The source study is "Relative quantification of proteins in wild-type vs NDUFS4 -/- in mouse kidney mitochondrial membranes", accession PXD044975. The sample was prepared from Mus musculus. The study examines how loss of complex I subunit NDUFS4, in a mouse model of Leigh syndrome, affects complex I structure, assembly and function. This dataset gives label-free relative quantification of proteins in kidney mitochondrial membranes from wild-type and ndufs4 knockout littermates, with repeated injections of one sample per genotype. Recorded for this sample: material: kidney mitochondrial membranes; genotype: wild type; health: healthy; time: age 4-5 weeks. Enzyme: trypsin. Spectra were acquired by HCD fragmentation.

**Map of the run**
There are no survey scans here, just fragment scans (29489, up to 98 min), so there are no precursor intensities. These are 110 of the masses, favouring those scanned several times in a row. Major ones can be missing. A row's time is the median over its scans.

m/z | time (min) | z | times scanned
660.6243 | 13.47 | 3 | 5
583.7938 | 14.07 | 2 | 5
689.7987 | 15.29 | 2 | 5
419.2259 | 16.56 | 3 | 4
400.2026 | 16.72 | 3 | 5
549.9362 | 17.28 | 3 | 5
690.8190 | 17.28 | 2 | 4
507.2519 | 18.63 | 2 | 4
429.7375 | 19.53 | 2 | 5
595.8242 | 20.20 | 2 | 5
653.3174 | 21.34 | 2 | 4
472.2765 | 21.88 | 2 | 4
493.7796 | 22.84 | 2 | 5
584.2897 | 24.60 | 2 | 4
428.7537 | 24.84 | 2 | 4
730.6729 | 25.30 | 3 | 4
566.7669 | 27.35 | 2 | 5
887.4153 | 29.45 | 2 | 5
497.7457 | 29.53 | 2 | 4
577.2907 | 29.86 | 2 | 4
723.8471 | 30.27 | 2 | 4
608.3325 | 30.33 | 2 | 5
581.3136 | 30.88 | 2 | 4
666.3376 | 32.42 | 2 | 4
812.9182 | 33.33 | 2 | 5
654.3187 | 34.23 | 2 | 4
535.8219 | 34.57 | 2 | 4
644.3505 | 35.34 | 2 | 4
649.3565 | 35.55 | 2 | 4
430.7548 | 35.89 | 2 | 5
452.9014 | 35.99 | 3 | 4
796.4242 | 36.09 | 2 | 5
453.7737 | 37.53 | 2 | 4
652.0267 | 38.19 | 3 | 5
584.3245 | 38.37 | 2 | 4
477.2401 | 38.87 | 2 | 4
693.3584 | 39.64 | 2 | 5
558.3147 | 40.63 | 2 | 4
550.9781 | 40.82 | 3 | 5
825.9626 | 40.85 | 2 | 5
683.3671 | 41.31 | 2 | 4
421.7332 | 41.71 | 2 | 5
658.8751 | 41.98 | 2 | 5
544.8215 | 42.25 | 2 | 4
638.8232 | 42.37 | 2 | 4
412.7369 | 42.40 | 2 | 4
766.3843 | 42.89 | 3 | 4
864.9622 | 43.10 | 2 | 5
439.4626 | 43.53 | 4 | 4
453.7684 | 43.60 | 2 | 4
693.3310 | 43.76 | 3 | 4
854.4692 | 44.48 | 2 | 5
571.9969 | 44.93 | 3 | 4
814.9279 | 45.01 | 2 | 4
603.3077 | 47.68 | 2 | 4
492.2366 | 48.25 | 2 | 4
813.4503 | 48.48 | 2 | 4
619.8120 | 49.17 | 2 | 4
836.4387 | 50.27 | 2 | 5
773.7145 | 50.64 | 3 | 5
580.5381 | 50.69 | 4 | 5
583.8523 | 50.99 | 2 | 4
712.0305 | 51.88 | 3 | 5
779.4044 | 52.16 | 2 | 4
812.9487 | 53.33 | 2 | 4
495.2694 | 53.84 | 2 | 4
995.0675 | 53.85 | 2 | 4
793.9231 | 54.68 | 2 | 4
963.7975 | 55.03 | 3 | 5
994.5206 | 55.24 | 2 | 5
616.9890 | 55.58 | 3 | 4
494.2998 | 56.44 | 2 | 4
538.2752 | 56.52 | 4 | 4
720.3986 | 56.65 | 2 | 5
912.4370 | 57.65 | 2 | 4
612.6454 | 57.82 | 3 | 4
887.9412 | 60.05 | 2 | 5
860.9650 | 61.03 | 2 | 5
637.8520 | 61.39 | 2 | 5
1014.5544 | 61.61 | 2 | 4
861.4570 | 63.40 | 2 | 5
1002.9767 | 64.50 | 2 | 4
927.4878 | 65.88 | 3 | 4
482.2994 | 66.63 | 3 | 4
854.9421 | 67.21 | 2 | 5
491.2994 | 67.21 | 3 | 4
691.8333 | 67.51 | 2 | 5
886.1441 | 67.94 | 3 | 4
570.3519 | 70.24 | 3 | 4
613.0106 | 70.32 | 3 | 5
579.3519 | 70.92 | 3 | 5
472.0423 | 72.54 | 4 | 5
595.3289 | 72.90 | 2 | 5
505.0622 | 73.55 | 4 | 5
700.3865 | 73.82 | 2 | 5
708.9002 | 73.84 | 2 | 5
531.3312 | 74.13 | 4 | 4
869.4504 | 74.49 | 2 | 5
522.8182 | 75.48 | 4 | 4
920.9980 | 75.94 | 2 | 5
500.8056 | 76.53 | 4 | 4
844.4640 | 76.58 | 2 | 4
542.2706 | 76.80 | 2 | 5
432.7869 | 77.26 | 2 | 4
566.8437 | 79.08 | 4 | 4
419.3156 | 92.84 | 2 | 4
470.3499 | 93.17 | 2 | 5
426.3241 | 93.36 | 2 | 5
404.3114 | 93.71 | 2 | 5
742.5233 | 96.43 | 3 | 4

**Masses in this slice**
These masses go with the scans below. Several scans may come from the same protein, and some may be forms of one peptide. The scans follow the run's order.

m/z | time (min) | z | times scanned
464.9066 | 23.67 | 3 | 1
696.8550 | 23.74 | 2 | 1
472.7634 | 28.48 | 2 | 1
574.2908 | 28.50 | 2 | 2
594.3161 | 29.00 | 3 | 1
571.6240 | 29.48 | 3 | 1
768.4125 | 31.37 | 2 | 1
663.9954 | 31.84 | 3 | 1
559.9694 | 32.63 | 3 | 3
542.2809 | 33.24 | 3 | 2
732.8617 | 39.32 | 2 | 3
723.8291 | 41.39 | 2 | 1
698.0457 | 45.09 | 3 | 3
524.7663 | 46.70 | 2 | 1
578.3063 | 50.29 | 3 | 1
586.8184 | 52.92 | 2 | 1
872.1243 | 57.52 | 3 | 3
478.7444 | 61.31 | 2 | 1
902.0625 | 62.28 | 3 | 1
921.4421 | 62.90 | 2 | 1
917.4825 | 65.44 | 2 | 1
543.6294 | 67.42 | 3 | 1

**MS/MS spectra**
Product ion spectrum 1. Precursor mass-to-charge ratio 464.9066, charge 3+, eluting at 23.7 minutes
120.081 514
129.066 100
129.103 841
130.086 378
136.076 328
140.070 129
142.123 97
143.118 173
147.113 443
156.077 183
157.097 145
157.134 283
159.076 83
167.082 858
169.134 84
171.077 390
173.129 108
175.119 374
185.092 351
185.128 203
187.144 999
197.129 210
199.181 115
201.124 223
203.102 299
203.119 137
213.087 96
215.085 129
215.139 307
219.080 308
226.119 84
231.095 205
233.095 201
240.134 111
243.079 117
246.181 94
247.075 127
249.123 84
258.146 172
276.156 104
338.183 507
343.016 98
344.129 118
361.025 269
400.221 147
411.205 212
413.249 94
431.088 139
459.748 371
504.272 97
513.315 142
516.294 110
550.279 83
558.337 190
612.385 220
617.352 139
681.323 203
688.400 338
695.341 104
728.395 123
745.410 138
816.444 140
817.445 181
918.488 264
Interpreted peaks:
129.103 y1-H2O+
130.086 y1-NH3+
147.113 y1+
233.095 a2+
243.079 b2-H2O+
258.146 y2-H2O+
276.156 y2+
344.129 b3-H2O+
400.221 y7-H2O++
413.249 int. GNKL
459.748 y8++
516.294 y9++
550.279 b10-H2O++
688.400 y6+
817.445 y7+
918.488 y8+
ID: EMTLTEGNKLEK (confidence 99%)
From: Enoyl-CoA hydratase, mitochondrial (Echs1, Q8BH95)

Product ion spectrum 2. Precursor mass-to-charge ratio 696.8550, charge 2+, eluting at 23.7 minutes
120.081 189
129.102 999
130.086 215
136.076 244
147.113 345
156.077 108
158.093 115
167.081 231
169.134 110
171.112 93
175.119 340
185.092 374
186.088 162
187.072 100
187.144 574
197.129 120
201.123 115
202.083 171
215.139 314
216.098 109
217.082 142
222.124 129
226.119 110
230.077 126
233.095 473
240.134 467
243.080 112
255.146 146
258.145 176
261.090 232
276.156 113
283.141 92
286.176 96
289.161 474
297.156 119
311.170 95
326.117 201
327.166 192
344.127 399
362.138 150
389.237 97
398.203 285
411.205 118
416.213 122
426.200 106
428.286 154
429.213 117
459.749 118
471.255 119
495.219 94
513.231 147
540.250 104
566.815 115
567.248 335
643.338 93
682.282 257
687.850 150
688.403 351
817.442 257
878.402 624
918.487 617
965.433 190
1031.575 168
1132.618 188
The same neutral mass as scan 1, at another charge and at about the same time. Shared peaks include scan 1's y1+, y2+, y6+, y7+, y8+ and y8++.
Interpreted peaks:
129.102 y1-H2O+
130.086 y1-NH3+
147.113 y1+
233.095 a2+
243.080 b2-H2O+
258.145 y2-H2O+
261.090 b2+
276.156 y2+
344.127 b3-H2O+
362.138 b3+
389.237 y3+
429.213 int. EGNK
459.749 y8++
566.815 y10++
687.850 parent-H2O++
688.403 y6+
817.442 y7+
918.487 y8+
1031.575 y9+
1132.618 y10+
ID: EMTLTEGNKLEK (confidence 99%)
From: Enoyl-CoA hydratase, mitochondrial (Echs1, Q8BH95)

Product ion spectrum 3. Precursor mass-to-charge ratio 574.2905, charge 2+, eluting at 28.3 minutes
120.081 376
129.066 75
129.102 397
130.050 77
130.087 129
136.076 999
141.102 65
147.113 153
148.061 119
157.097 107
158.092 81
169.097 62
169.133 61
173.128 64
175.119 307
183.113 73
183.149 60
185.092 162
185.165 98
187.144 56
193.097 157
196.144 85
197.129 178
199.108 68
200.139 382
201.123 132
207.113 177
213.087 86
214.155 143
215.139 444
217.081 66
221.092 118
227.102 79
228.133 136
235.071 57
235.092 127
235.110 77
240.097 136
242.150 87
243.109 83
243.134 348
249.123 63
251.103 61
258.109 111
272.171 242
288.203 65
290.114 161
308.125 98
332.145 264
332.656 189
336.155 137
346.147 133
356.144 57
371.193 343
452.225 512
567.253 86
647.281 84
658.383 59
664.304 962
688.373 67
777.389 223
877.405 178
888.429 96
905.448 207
Interpreted peaks:
136.076 Y immonium
158.092 y1-NH3+
175.119 y1+
185.092 int. PD-CO
213.087 int. PD
214.155 int. QL-CO
215.139 a2+
240.097 int. EQ-H2O
242.150 int. QL
243.134 b2+
258.109 int. EQ
332.656 y5++
371.193 b3+
452.225 y3+
567.253 y4+
647.281 y5-NH3+
664.304 y5+
777.389 y6+
888.429 y7-NH3+
905.448 y7+
ID: IEQLPDYNR (confidence 99%)
From: Cytochrome b-c1 complex subunit 1, mitochondrial (Uqcrc1, Q9CZ13)

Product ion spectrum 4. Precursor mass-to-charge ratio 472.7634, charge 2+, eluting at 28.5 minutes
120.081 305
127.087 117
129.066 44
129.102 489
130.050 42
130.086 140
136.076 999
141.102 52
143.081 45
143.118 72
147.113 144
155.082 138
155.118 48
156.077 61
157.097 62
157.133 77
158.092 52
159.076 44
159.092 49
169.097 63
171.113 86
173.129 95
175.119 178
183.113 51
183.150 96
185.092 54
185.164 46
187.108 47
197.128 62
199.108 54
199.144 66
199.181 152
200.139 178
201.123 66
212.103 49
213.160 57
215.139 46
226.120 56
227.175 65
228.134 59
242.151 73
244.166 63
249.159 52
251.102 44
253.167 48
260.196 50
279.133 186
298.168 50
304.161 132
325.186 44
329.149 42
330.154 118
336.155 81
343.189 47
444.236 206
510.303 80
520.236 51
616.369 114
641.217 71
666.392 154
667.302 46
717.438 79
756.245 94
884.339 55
Interpreted peaks:
136.076 Y immonium
169.097 b2-NH3+
279.133 y2+
325.186 b7-NH3++
336.155 y3+
510.303 b5+
666.392 b7+
ID: KGPNIVGPY (confidence 45%)
From: NADH-ubiquinone oxidoreductase chain 1 (Mtnd1, P03888), if the peptide is right

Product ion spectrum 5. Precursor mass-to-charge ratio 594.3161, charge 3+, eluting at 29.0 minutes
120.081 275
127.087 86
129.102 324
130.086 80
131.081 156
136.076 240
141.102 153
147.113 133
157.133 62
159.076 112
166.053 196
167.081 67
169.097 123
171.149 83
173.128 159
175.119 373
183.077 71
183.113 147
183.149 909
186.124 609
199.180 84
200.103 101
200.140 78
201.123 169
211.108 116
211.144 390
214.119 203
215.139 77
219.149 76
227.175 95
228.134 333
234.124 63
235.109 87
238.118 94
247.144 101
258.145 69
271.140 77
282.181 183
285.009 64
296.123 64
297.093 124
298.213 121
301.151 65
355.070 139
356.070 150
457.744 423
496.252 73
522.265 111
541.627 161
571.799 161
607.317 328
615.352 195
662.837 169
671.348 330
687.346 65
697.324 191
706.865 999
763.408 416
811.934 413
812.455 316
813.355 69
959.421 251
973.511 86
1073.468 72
Interpreted peaks:
131.081 a2+
159.076 b2+
175.119 y1+
228.134 a3+
238.118 b3-H2O+
271.140 int. AQA
282.181 int. PLA
457.744 y8++
522.265 y9++
541.627 y15+++
571.799 y10++
607.317 y11++
662.837 y12-NH3++
671.348 y12++
706.865 y13++
763.408 y14++
811.934 y15++
ID: GTPLAQAVEGPSENVRR (confidence 99%)
From: Cytochrome b-c1 complex subunit 1, mitochondrial (Uqcrc1, Q9CZ13)

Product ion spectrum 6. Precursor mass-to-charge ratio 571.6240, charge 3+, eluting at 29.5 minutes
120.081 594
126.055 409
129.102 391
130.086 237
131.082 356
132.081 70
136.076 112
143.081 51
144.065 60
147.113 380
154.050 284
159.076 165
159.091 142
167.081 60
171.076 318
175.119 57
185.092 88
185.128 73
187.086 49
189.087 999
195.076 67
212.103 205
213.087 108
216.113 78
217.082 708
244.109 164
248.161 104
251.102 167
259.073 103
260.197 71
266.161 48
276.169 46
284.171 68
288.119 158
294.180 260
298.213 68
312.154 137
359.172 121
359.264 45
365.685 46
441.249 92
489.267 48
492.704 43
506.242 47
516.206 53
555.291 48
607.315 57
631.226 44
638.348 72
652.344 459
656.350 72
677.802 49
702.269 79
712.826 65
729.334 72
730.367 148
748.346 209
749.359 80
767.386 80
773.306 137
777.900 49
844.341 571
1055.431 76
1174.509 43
Interpreted peaks:
129.102 y1-H2O+
130.086 y1-NH3+
131.082 a2+
147.113 y1+
159.076 b2+
159.091 W immonium
266.161 y2-H2O+
284.171 y2+
656.350 y11++
777.900 y13++
ID: SAGWVDVDKETLQHK (confidence 60%)
From: Sulfide:quinone oxidoreductase, mitochondrial (Sqor, Q9R112), if the peptide is right

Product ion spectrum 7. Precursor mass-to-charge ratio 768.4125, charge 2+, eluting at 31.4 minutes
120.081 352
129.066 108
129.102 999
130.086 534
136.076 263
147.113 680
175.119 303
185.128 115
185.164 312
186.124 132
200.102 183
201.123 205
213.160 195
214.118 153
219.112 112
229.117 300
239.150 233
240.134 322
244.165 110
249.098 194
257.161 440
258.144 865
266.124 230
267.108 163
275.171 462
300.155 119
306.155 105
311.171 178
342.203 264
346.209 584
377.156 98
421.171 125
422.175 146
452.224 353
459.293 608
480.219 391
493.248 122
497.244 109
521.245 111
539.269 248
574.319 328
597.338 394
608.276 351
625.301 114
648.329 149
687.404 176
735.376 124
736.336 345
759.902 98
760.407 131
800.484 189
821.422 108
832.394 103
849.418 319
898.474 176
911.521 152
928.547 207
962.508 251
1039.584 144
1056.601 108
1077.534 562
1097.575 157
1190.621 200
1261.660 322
Interpreted peaks:
129.102 y1-H2O+
130.086 y1-NH3+
147.113 y1+
185.128 int. LA
186.124 a3+
200.102 int. AQ
201.123 int. VE-CO
214.118 b3+
229.117 int. VE
249.098 int. EH-H2O
257.161 y2-H2O+
258.144 y2-NH3+
266.124 int. HQ
267.108 int. EH
275.171 y2+
300.155 int. DLA
342.203 int. LLD
346.209 y3+
452.224 a5+
459.293 y4+
480.219 b5+
539.269 b10++
574.319 y5+
597.338 y10++
608.276 b6+
687.404 y6+
736.336 b7+
759.902 parent-NH3++
760.407 parent-NH3++ M+1
800.484 y7+
821.422 a8+
832.394 b8-NH3+
849.418 b8+
911.521 y8-NH3+
928.547 y8+
962.508 b9+
1039.584 y9-NH3+
1056.601 y9+
1077.534 b10+
1190.621 b11+
1261.660 b12+
ID: GGVEHQQLLDLAQK (confidence 99%)
From: Cytochrome b-c1 complex subunit 1, mitochondrial (Uqcrc1, Q9CZ13)

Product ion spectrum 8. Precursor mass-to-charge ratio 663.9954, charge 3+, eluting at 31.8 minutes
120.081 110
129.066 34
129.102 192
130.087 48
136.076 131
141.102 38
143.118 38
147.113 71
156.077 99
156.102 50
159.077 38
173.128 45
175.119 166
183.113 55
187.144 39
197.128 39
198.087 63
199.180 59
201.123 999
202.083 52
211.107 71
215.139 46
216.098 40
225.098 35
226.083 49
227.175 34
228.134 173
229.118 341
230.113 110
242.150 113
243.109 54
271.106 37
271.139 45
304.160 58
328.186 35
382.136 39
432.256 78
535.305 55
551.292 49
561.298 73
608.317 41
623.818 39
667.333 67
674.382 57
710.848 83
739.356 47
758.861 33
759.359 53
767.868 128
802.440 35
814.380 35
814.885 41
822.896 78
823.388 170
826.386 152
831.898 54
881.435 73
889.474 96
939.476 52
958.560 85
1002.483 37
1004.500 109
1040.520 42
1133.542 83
Interpreted peaks:
175.119 y1+
198.087 int. SQ-H2O
201.123 a2+
202.083 int. NS
211.107 b2-H2O+
216.098 int. SQ
228.134 int. VQ
229.118 b2+
242.150 int. QI
243.109 int. QN
304.160 y2+
328.186 b3+
432.256 y3+
561.298 y4+
623.818 y10++
667.333 y11++
674.382 y5+
710.848 y12++
758.861 y13-H2O++
759.359 y13-NH3++
767.868 y13++
802.440 y6+
822.896 y14-H2O++
823.388 y14-NH3++
831.898 y14++
881.435 y15++
889.474 y7+
1004.500 y8+
1133.542 y9+
ID: DIVQNSSLEDSQIEKER (confidence 99%)
From: Cytochrome b-c1 complex subunit 1, mitochondrial (Uqcrc1, Q9CZ13)

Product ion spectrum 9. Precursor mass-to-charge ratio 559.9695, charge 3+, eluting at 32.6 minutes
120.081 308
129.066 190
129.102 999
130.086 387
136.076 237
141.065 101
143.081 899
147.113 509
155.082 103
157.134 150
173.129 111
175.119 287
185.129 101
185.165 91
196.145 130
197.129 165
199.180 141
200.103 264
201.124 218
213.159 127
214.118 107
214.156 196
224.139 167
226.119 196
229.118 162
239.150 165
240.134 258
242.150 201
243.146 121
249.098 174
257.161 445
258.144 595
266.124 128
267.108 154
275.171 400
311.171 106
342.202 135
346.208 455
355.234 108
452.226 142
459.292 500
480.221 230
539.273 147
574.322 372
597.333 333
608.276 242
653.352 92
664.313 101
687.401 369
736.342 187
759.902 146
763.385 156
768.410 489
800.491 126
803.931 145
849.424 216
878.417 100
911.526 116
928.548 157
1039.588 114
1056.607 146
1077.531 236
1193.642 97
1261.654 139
Compared with scan 7, the neutral mass is about 142.08 Da heavier. Recurring here: scan 7's y3+, y4+, y5+, y6+, y7+, y8+, y9+ and y10++. Shifted by that mass: scan 7's b7+ to 878.417 (b9+ here).
Interpreted peaks:
129.066 int. AG
129.102 y1-H2O+
130.086 y1-NH3+
143.081 b2+
147.113 y1+
157.134 int. LA-CO
185.129 int. LA
200.103 b3+
201.124 int. VE-CO
214.118 int. GGV
214.156 int. QL-CO
229.118 int. VE
242.150 int. QL
249.098 int. EH-H2O
257.161 y2-H2O+
258.144 y2-NH3+
266.124 int. HQ
267.108 int. EH
275.171 y2+
342.202 int. LLD
346.208 y3+
355.234 int. QLL
459.292 y4+
574.322 y5+
597.333 y10++
653.352 y11-NH3++
687.401 y6+
759.902 y14-NH3++
768.410 y14++
800.491 y7+
803.931 y15++
878.417 b9+
911.526 y8-NH3+
928.548 y8+
1039.588 y9-NH3+
1056.607 y9+
ID: AAGGVEHQQLLDLAQK (confidence 99%)
From: Cytochrome b-c1 complex subunit 1, mitochondrial (Uqcrc1, Q9CZ13)

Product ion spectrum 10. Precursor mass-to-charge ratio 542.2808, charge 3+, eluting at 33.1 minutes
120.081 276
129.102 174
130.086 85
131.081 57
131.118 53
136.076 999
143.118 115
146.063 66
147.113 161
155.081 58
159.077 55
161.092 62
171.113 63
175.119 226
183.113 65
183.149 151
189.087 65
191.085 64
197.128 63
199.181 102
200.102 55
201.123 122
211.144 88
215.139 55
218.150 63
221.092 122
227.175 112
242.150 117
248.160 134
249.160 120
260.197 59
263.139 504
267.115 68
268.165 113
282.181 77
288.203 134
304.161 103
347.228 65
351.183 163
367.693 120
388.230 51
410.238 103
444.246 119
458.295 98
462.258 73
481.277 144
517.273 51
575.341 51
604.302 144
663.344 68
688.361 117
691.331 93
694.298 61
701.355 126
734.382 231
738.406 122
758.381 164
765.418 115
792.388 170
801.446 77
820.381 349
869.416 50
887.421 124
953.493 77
Interpreted peaks:
131.081 a2+
159.077 b2+
175.119 y1+
351.183 y6++
388.230 y3+
517.273 y4+
604.302 y5+
701.355 y6+
758.381 y7+
869.416 y8-H2O+
887.421 y8+
ID: GTPLAQAVEGPSENVR (confidence 99%)
From: Cytochrome b-c1 complex subunit 1, mitochondrial (Uqcrc1, Q9CZ13)

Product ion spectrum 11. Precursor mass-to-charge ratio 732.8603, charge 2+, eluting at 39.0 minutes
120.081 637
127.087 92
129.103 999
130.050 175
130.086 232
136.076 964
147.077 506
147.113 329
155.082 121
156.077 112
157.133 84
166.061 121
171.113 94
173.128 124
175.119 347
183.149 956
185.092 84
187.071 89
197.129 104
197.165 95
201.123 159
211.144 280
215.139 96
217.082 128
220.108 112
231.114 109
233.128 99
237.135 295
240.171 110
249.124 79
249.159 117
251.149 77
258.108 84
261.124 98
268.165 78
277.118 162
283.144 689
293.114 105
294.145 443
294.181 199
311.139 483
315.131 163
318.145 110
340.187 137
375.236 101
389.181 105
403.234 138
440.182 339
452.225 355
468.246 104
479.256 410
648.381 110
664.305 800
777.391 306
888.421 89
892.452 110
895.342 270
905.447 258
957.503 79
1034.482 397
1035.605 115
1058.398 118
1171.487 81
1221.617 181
Relative to scan 3, this peptide measures about 317.14 Da heavier. The peaks in common include scan 3's y1+, y3+, y5+, y6+ and y7+.
Interpreted peaks:
136.076 Y immonium
175.119 y1+
268.165 int. GPI
318.145 b3+
340.187 int. PIE
452.225 y3+
468.246 int. PIEQ
664.305 y5+
777.391 y6+
888.421 y7-NH3+
905.447 y7+
1034.482 y8+
ID: YGPIEQLPDYNR (confidence 99%)
From: Cytochrome b-c1 complex subunit 1, mitochondrial (Uqcrc1, Q9CZ13)

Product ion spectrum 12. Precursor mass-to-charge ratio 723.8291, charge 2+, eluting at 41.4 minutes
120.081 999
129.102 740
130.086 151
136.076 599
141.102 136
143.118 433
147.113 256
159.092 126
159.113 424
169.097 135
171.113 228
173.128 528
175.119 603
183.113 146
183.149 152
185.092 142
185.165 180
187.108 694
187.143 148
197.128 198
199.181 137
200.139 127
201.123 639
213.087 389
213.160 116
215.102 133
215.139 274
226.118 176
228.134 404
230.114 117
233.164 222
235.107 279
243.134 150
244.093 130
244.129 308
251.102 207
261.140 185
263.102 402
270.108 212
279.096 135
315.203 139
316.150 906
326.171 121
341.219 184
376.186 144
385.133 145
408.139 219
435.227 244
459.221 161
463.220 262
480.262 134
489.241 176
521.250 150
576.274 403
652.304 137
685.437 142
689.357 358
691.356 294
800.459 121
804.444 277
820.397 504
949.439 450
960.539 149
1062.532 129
Interpreted peaks:
175.119 y1+
270.108 b3+
385.133 b4+
489.241 y4+
576.274 y5+
689.357 y6+
820.397 y7+
949.439 y8+
1062.532 y9+
ID: DGPDLEMLSGQER (confidence 99%)
From: Peptidyl-prolyl cis-trans isomerase FKBP8 (Fkbp8, O35465)

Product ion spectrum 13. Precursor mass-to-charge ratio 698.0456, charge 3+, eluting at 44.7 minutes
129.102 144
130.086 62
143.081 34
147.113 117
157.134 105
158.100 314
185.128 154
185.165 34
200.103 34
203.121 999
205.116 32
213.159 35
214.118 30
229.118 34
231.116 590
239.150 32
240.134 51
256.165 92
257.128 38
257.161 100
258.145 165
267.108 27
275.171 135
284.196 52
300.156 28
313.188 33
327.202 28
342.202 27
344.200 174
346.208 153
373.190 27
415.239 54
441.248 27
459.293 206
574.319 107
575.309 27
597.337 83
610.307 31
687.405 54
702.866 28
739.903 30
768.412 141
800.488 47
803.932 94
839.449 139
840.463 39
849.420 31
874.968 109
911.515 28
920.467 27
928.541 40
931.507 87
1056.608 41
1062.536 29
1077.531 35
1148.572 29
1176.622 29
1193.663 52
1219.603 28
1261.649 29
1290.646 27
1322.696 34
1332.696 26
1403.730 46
Relative to scan 9, this peptide measures about 414.23 Da heavier. Recurring here: that scan's y5+, y6+, y7+, y8+, y9+, y10++, y14++ and y15++.
Interpreted peaks:
129.102 y1-H2O+
130.086 y1-NH3+
143.081 int. AA
147.113 y1+
157.134 int. LA-CO
185.128 int. LA
185.165 int. VL-CO
200.103 int. AQ
203.121 a2+
213.159 int. VL
214.118 int. AAA
229.118 int. VE
231.116 b2+
256.165 int. LAA
257.161 y2-H2O+
258.145 y2-NH3+
267.108 int. EH
275.171 y2+
284.196 int. VLA
300.156 int. DLA
313.188 int. LAQ
327.202 int. LAAA
342.202 int. LLD
344.200 b3+
346.208 y3+
415.239 b4+
459.293 y4+
574.319 y5+
597.337 y10++
687.405 y6+
739.903 y13++
768.412 y14++
800.488 y7+
803.932 y15++
839.449 y16++
874.968 y17++
911.515 y8-NH3+
928.541 y8+
931.507 y18++
1056.608 y9+
1193.663 y10+
1322.696 y11+
ID: MVLAAAGGVEHQQLLDLAQK (confidence 99%)
From: Cytochrome b-c1 complex subunit 1, mitochondrial (Uqcrc1, Q9CZ13)

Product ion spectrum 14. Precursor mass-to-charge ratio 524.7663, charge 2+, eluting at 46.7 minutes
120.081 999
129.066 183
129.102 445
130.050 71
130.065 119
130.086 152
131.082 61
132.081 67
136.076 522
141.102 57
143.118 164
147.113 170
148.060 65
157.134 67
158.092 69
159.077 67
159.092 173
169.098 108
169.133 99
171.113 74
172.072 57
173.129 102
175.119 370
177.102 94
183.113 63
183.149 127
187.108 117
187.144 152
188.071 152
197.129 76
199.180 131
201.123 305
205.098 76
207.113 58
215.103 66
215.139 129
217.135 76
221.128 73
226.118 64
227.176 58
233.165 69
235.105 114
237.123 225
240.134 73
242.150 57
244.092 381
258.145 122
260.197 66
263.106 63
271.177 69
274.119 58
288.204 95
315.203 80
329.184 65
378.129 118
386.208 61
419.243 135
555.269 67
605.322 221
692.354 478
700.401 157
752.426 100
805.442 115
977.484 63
Interpreted peaks:
129.066 b2+
158.092 y1-NH3+
159.092 W immonium
175.119 y1+
244.092 b3+
271.177 y2-NH3+
288.204 y2+
419.243 y3+
605.322 y4+
692.354 y5+
805.442 y6+
977.484 y8+
ID: AGDLSWMLR (confidence 99%)
From: Beta-1,3-galactosyl-O-glycosyl-glycoprotein beta-1,6-N-acetylglucosaminyltransferase (Gcnt1, Q09324)

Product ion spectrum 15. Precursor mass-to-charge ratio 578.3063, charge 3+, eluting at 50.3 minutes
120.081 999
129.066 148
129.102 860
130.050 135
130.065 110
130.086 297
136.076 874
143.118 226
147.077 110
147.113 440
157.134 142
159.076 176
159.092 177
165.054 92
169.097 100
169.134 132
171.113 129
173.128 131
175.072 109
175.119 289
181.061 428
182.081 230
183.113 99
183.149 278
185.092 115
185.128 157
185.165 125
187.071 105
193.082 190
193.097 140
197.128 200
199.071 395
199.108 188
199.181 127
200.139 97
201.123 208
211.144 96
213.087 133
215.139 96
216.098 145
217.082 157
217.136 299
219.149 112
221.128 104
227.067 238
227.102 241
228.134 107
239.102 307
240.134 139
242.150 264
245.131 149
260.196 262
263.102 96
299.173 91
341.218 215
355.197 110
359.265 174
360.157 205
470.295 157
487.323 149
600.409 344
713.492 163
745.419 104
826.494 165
Interpreted peaks:
129.102 y1-H2O+
130.086 y1-NH3+
136.076 Y immonium
147.113 y1+
217.082 a2+
227.067 b2-H2O+
260.196 y2+
341.218 int. LQV
355.197 int. PEK
359.265 y3+
470.295 y4-NH3+
487.323 y4+
600.409 y5+
713.492 y6+
ID: EDPEKYEELLQVIK (confidence 90%)
From: NADPH-dependent 3-demethoxyubiquinone 3-hydroxylase, mitochondrial (Coq7, P97478)

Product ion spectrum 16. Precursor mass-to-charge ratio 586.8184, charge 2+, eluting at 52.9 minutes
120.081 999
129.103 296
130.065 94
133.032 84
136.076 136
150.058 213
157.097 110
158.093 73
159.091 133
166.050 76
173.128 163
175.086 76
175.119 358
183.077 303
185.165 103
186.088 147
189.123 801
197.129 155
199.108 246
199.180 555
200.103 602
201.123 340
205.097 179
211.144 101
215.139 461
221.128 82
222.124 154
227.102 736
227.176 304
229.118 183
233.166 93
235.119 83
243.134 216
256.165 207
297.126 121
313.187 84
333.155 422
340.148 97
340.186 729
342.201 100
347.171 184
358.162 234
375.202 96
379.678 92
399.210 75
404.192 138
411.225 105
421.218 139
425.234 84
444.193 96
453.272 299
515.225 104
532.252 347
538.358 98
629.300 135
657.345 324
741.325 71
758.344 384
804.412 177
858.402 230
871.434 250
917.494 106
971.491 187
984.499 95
Interpreted peaks:
120.081 F immonium
183.077 b2-NH3+
189.123 y2+
200.103 b2+
333.155 int. QFG
340.186 int. PEI
347.171 b3+
404.192 b4+
453.272 int. PEIL
515.225 b5-NH3+
532.252 b5+
629.300 b6+
741.325 b7-NH3+
758.344 b7+
871.434 b8+
ID: AQFGQPEILLG (confidence 99%)
From: Enoyl-CoA hydratase, mitochondrial (Echs1, Q8BH95)

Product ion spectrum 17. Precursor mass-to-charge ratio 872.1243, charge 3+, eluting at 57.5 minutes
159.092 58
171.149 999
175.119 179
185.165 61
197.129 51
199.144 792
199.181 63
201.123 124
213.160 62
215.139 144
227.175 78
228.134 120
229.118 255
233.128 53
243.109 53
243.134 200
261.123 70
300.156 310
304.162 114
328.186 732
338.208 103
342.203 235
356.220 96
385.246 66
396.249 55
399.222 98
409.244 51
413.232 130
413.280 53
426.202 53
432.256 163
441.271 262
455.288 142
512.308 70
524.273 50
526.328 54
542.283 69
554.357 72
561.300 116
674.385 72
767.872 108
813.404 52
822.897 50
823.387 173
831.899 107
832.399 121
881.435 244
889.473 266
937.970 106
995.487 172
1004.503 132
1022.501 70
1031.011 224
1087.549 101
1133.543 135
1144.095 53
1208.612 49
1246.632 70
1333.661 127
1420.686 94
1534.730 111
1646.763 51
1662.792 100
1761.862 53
Compared with scan 8, the neutral mass is about 624.39 Da heavier. The peaks in common include that scan's y4+, y5+, y7+, y8+, y9+, y13++, y14++ and y15++.
Interpreted peaks:
171.149 a2+
175.119 y1+
185.165 int. IV-CO
199.144 b2+
199.181 int. LL-CO
201.123 int. SL
213.160 int. IV
215.139 int. EL-CO
227.175 int. LL
228.134 int. VQ
229.118 int. VE
243.109 int. QN
243.134 int. EL
300.156 int. LAD
304.162 y2+
328.186 b3+
338.208 int. ELL-H2O
342.203 int. VEL
356.220 int. ELL
399.222 int. ADIV
432.256 y3+
441.271 b4+
455.288 int. VELL
554.357 b5+
561.300 y4+
674.385 y5+
767.872 y13++
822.897 y14-H2O++
823.387 y14-NH3++
831.899 y14++
832.399 y14++ M+1
881.435 y15++
889.473 y7+
937.970 y16++
995.487 y17++
1004.503 y8+
1022.501 y18-NH3++
1031.011 y18++
1087.549 y19++
1133.543 y9+
1144.095 y20++
1208.612 y21++
1246.632 y10+
1333.661 y11+
1420.686 y12+
1534.730 y13+
1662.792 y14+
1761.862 y15+
ID: VVELLADIVQNSSLEDSQIEKER (confidence 99%)
From: Cytochrome b-c1 complex subunit 1, mitochondrial (Uqcrc1, Q9CZ13)

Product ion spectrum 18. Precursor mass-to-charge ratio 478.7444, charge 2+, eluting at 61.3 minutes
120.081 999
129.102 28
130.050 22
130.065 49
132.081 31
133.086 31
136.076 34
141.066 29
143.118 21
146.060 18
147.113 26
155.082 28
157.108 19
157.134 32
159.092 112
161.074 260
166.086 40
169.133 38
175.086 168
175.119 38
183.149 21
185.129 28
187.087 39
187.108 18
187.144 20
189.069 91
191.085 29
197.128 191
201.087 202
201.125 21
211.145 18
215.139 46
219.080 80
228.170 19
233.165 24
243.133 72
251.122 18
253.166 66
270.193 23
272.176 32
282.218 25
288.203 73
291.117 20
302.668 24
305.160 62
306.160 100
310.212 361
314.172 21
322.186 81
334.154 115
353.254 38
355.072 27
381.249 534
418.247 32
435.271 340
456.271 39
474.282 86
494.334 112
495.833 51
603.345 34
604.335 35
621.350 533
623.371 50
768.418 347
Interpreted peaks:
120.081 F immonium
159.092 W immonium
161.074 a2+
166.086 y1+
189.069 b2+
270.193 int. LR
302.668 y4-NH3++
305.160 y2-NH3+
306.160 int. FW-CO
322.186 y2+
334.154 int. FW
418.247 y3-NH3+
435.271 y3+
456.271 int. WLR
621.350 y4+
768.418 y5+
ID: GMFWLRF (confidence 98%)
From: Cytochrome b-c1 complex subunit 1, mitochondrial (Uqcrc1, Q9CZ13)

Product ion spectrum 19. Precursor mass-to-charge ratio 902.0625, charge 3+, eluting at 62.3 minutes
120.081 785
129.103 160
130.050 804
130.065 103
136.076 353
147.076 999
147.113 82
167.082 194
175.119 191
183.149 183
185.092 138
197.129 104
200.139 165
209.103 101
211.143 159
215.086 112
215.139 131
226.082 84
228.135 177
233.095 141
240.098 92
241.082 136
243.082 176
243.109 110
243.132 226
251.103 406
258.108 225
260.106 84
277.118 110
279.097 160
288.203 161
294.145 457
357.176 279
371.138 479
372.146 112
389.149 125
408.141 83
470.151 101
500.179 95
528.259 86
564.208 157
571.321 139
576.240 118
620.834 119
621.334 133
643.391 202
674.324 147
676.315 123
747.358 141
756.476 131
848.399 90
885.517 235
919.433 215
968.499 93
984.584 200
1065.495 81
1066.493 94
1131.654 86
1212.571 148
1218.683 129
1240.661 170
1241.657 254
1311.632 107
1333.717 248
Interpreted peaks:
120.081 F immonium
130.050 y1-NH3+
136.076 Y immonium
147.076 y1+
209.103 int. HA
233.095 a2+
240.098 int. QE-H2O
243.082 b2-H2O+
243.109 int. QN
251.103 int. DY-CO
258.108 int. QE
260.106 int. MQ
277.118 y2-NH3+
279.097 int. DY
294.145 y2+
371.138 b3-H2O+
389.149 b3+
500.179 b4-H2O+
674.324 y6+
1065.495 y9+
1066.493 y9+ M+1
1212.571 y10+
1311.632 y11+
ID: EMQENDASM[+15.9949]QNVVFDYLHATAFQ (confidence 90%)
From: Cytochrome b-c1 complex subunit 1, mitochondrial (Uqcrc1, Q9CZ13)

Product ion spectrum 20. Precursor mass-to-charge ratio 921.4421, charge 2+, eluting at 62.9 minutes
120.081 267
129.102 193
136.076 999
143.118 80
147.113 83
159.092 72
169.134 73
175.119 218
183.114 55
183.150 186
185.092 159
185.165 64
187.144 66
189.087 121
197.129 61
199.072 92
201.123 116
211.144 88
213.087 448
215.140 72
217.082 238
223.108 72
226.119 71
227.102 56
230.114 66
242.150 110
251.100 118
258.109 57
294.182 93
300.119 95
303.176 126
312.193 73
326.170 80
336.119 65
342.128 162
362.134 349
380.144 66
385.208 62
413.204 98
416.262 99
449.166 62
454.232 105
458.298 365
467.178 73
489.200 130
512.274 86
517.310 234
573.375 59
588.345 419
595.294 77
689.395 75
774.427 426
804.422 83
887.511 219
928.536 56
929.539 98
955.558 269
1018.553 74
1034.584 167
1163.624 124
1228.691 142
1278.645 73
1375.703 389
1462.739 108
Interpreted peaks:
120.081 F immonium
136.076 Y immonium
159.092 W immonium
175.119 y1+
185.092 int. SP
187.144 int. TI-CO
189.087 a2+
197.129 int. TI-H2O
199.072 b2-H2O+
213.087 int. PD
215.140 int. TI
217.082 b2+
242.150 int. IQ
300.119 int. SPD
303.176 y2+
342.128 int. PDE
362.134 b3-H2O+
380.144 b3+
416.262 y3+
449.166 b4-H2O+
467.178 b4+
489.200 int. PDEF
517.310 y4+
588.345 y5+
774.427 y6+
887.511 y7+
1034.584 y8+
1163.624 y9+
1278.645 y10+
1375.703 y11+
1462.739 y12+
ID: DTYSPDEFLWATIQR (confidence 99%)
From: Beta-1,3-galactosyl-O-glycosyl-glycoprotein beta-1,6-N-acetylglucosaminyltransferase (Gcnt1, Q09324)

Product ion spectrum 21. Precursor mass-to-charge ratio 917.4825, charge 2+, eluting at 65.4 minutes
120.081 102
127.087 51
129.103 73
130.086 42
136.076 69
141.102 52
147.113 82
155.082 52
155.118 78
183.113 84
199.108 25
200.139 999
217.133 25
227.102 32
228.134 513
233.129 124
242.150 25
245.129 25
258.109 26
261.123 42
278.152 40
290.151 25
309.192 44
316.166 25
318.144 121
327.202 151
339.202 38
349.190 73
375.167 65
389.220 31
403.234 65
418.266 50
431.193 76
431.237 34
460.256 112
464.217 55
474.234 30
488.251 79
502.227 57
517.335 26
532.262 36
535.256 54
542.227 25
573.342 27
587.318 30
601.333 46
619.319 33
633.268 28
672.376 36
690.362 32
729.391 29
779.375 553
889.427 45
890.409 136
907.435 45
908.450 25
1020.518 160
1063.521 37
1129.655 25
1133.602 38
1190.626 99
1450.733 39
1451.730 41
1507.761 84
Interpreted peaks:
120.081 F immonium
127.087 int. GP-CO
129.103 y1-H2O+
130.086 y1-NH3+
136.076 Y immonium
147.113 y1+
155.082 int. GP
200.139 a2+
217.133 int. PF-CO
228.134 b2+
233.129 int. PY-CO
242.150 int. LQ
245.129 int. PF
258.109 int. ADA
261.123 int. PY
278.152 y2+
309.192 b3-H2O+
316.166 int. PFA
318.144 int. GPY
327.202 b3+
339.202 int. LQP
349.190 y3+
375.167 int. GPYG
431.193 int. PFAD
464.217 y4+
502.227 int. PFADA
535.256 y5+
633.268 int. PFADAM
672.376 int. PYGILQ
779.375 y7+
889.427 y8-H2O+
890.409 y8-NH3+
907.435 y8+
1020.518 y9+
1133.602 y10+
1190.626 y11+
1450.733 y13+
1451.730 y13+ M+1
1507.761 y14+
ID: NIVGPYGILQPFADAMK (confidence 99%)
From: NADH-ubiquinone oxidoreductase chain 1 (Mtnd1, P03888)

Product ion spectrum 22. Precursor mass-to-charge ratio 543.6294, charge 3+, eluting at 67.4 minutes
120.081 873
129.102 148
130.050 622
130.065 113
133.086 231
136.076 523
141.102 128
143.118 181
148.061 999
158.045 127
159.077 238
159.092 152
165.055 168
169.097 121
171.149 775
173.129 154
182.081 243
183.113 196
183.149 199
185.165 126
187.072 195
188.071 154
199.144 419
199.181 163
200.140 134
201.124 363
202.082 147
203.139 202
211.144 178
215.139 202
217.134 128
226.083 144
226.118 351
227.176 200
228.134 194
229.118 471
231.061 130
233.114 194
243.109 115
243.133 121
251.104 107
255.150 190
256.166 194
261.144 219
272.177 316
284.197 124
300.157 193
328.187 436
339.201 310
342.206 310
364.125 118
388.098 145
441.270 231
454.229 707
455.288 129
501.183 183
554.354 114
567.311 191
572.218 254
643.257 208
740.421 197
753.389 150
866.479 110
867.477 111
Relative to scan 17, this peptide measures about 985.48 Da lighter. Recurring here: that scan's b2+, b3+, b4+ and b5+. Shifted by that mass: scan 17's y9+ to 148.061 (y1+ here), y10+ to 261.144 (y2+ here).
Interpreted peaks:
130.050 y1-H2O+
148.061 y1+
171.149 a2+
199.144 b2+
243.133 y2-H2O+
261.144 y2+
300.157 int. LAD
328.187 b3+
441.270 b4+
455.288 int. VELL
554.354 b5+
740.421 b7+
ID: VVELLADIVQNSSLE (confidence 99%)
From: Cytochrome b-c1 complex subunit 1, mitochondrial (Uqcrc1, Q9CZ13)

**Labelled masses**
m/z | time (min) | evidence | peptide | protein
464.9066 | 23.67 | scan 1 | EMTLTEGNKLEK | Echs1
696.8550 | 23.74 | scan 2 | EMTLTEGNKLEK | Echs1
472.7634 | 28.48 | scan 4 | KGPNIVGPY (only a guess) | Mtnd1, if the peptide is right
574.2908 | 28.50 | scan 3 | IEQLPDYNR | Uqcrc1
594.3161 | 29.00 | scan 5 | GTPLAQAVEGPSENVRR | Uqcrc1
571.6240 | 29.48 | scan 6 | SAGWVDVDKETLQHK (uncertain) | Sqor, if the peptide is right
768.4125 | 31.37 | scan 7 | GGVEHQQLLDLAQK | Uqcrc1
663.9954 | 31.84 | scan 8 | DIVQNSSLEDSQIEKER | Uqcrc1
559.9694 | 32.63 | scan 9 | AAGGVEHQQLLDLAQK | Uqcrc1
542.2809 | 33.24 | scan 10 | GTPLAQAVEGPSENVR | Uqcrc1
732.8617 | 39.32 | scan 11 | YGPIEQLPDYNR | Uqcrc1
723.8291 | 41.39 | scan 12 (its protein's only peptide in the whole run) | DGPDLEMLSGQER | Fkbp8 (rests on one peptide)
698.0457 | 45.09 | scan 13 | MVLAAAGGVEHQQLLDLAQK | Uqcrc1
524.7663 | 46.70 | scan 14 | AGDLSWMLR | Gcnt1
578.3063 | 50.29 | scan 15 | EDPEKYEELLQVIK | Coq7
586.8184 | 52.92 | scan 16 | AQFGQPEILLG | Echs1
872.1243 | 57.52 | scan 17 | VVELLADIVQNSSLEDSQIEKER | Uqcrc1
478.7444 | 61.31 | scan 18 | GMFWLRF | Uqcrc1
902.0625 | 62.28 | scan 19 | EMQENDASM[+15.9949]QNVVFDYLHATAFQ | Uqcrc1
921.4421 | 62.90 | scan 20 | DTYSPDEFLWATIQR | Gcnt1
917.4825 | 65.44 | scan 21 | NIVGPYGILQPFADAMK | Mtnd1
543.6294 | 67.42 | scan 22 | VVELLADIVQNSSLE | Uqcrc1

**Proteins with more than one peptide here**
- Scans 1, 2 and 16: 2 peptides of Enoyl-CoA hydratase, mitochondrial (Echs1, Q8BH95). These scans cover residues 158-168 and 249-260 of its 290 residues.
- Scans 3, 5, 7, 8, 9, 10, 11, 13, 17, 18, 19 and 22: 12 peptides of Cytochrome b-c1 complex subunit 1, mitochondrial (Uqcrc1, Q9CZ13). These scans cover residues 143-165, 171-210, 229-248, 459-470 and 474-480 of its 480 residues.
- Scans 14 and 20: 2 peptides of Beta-1,3-galactosyl-O-glycosyl-glycoprotein beta-1,6-N-acetylglucosaminyltransferase (Gcnt1, Q09324). These scans cover residues 314-328 and 385-393 of its 428 residues.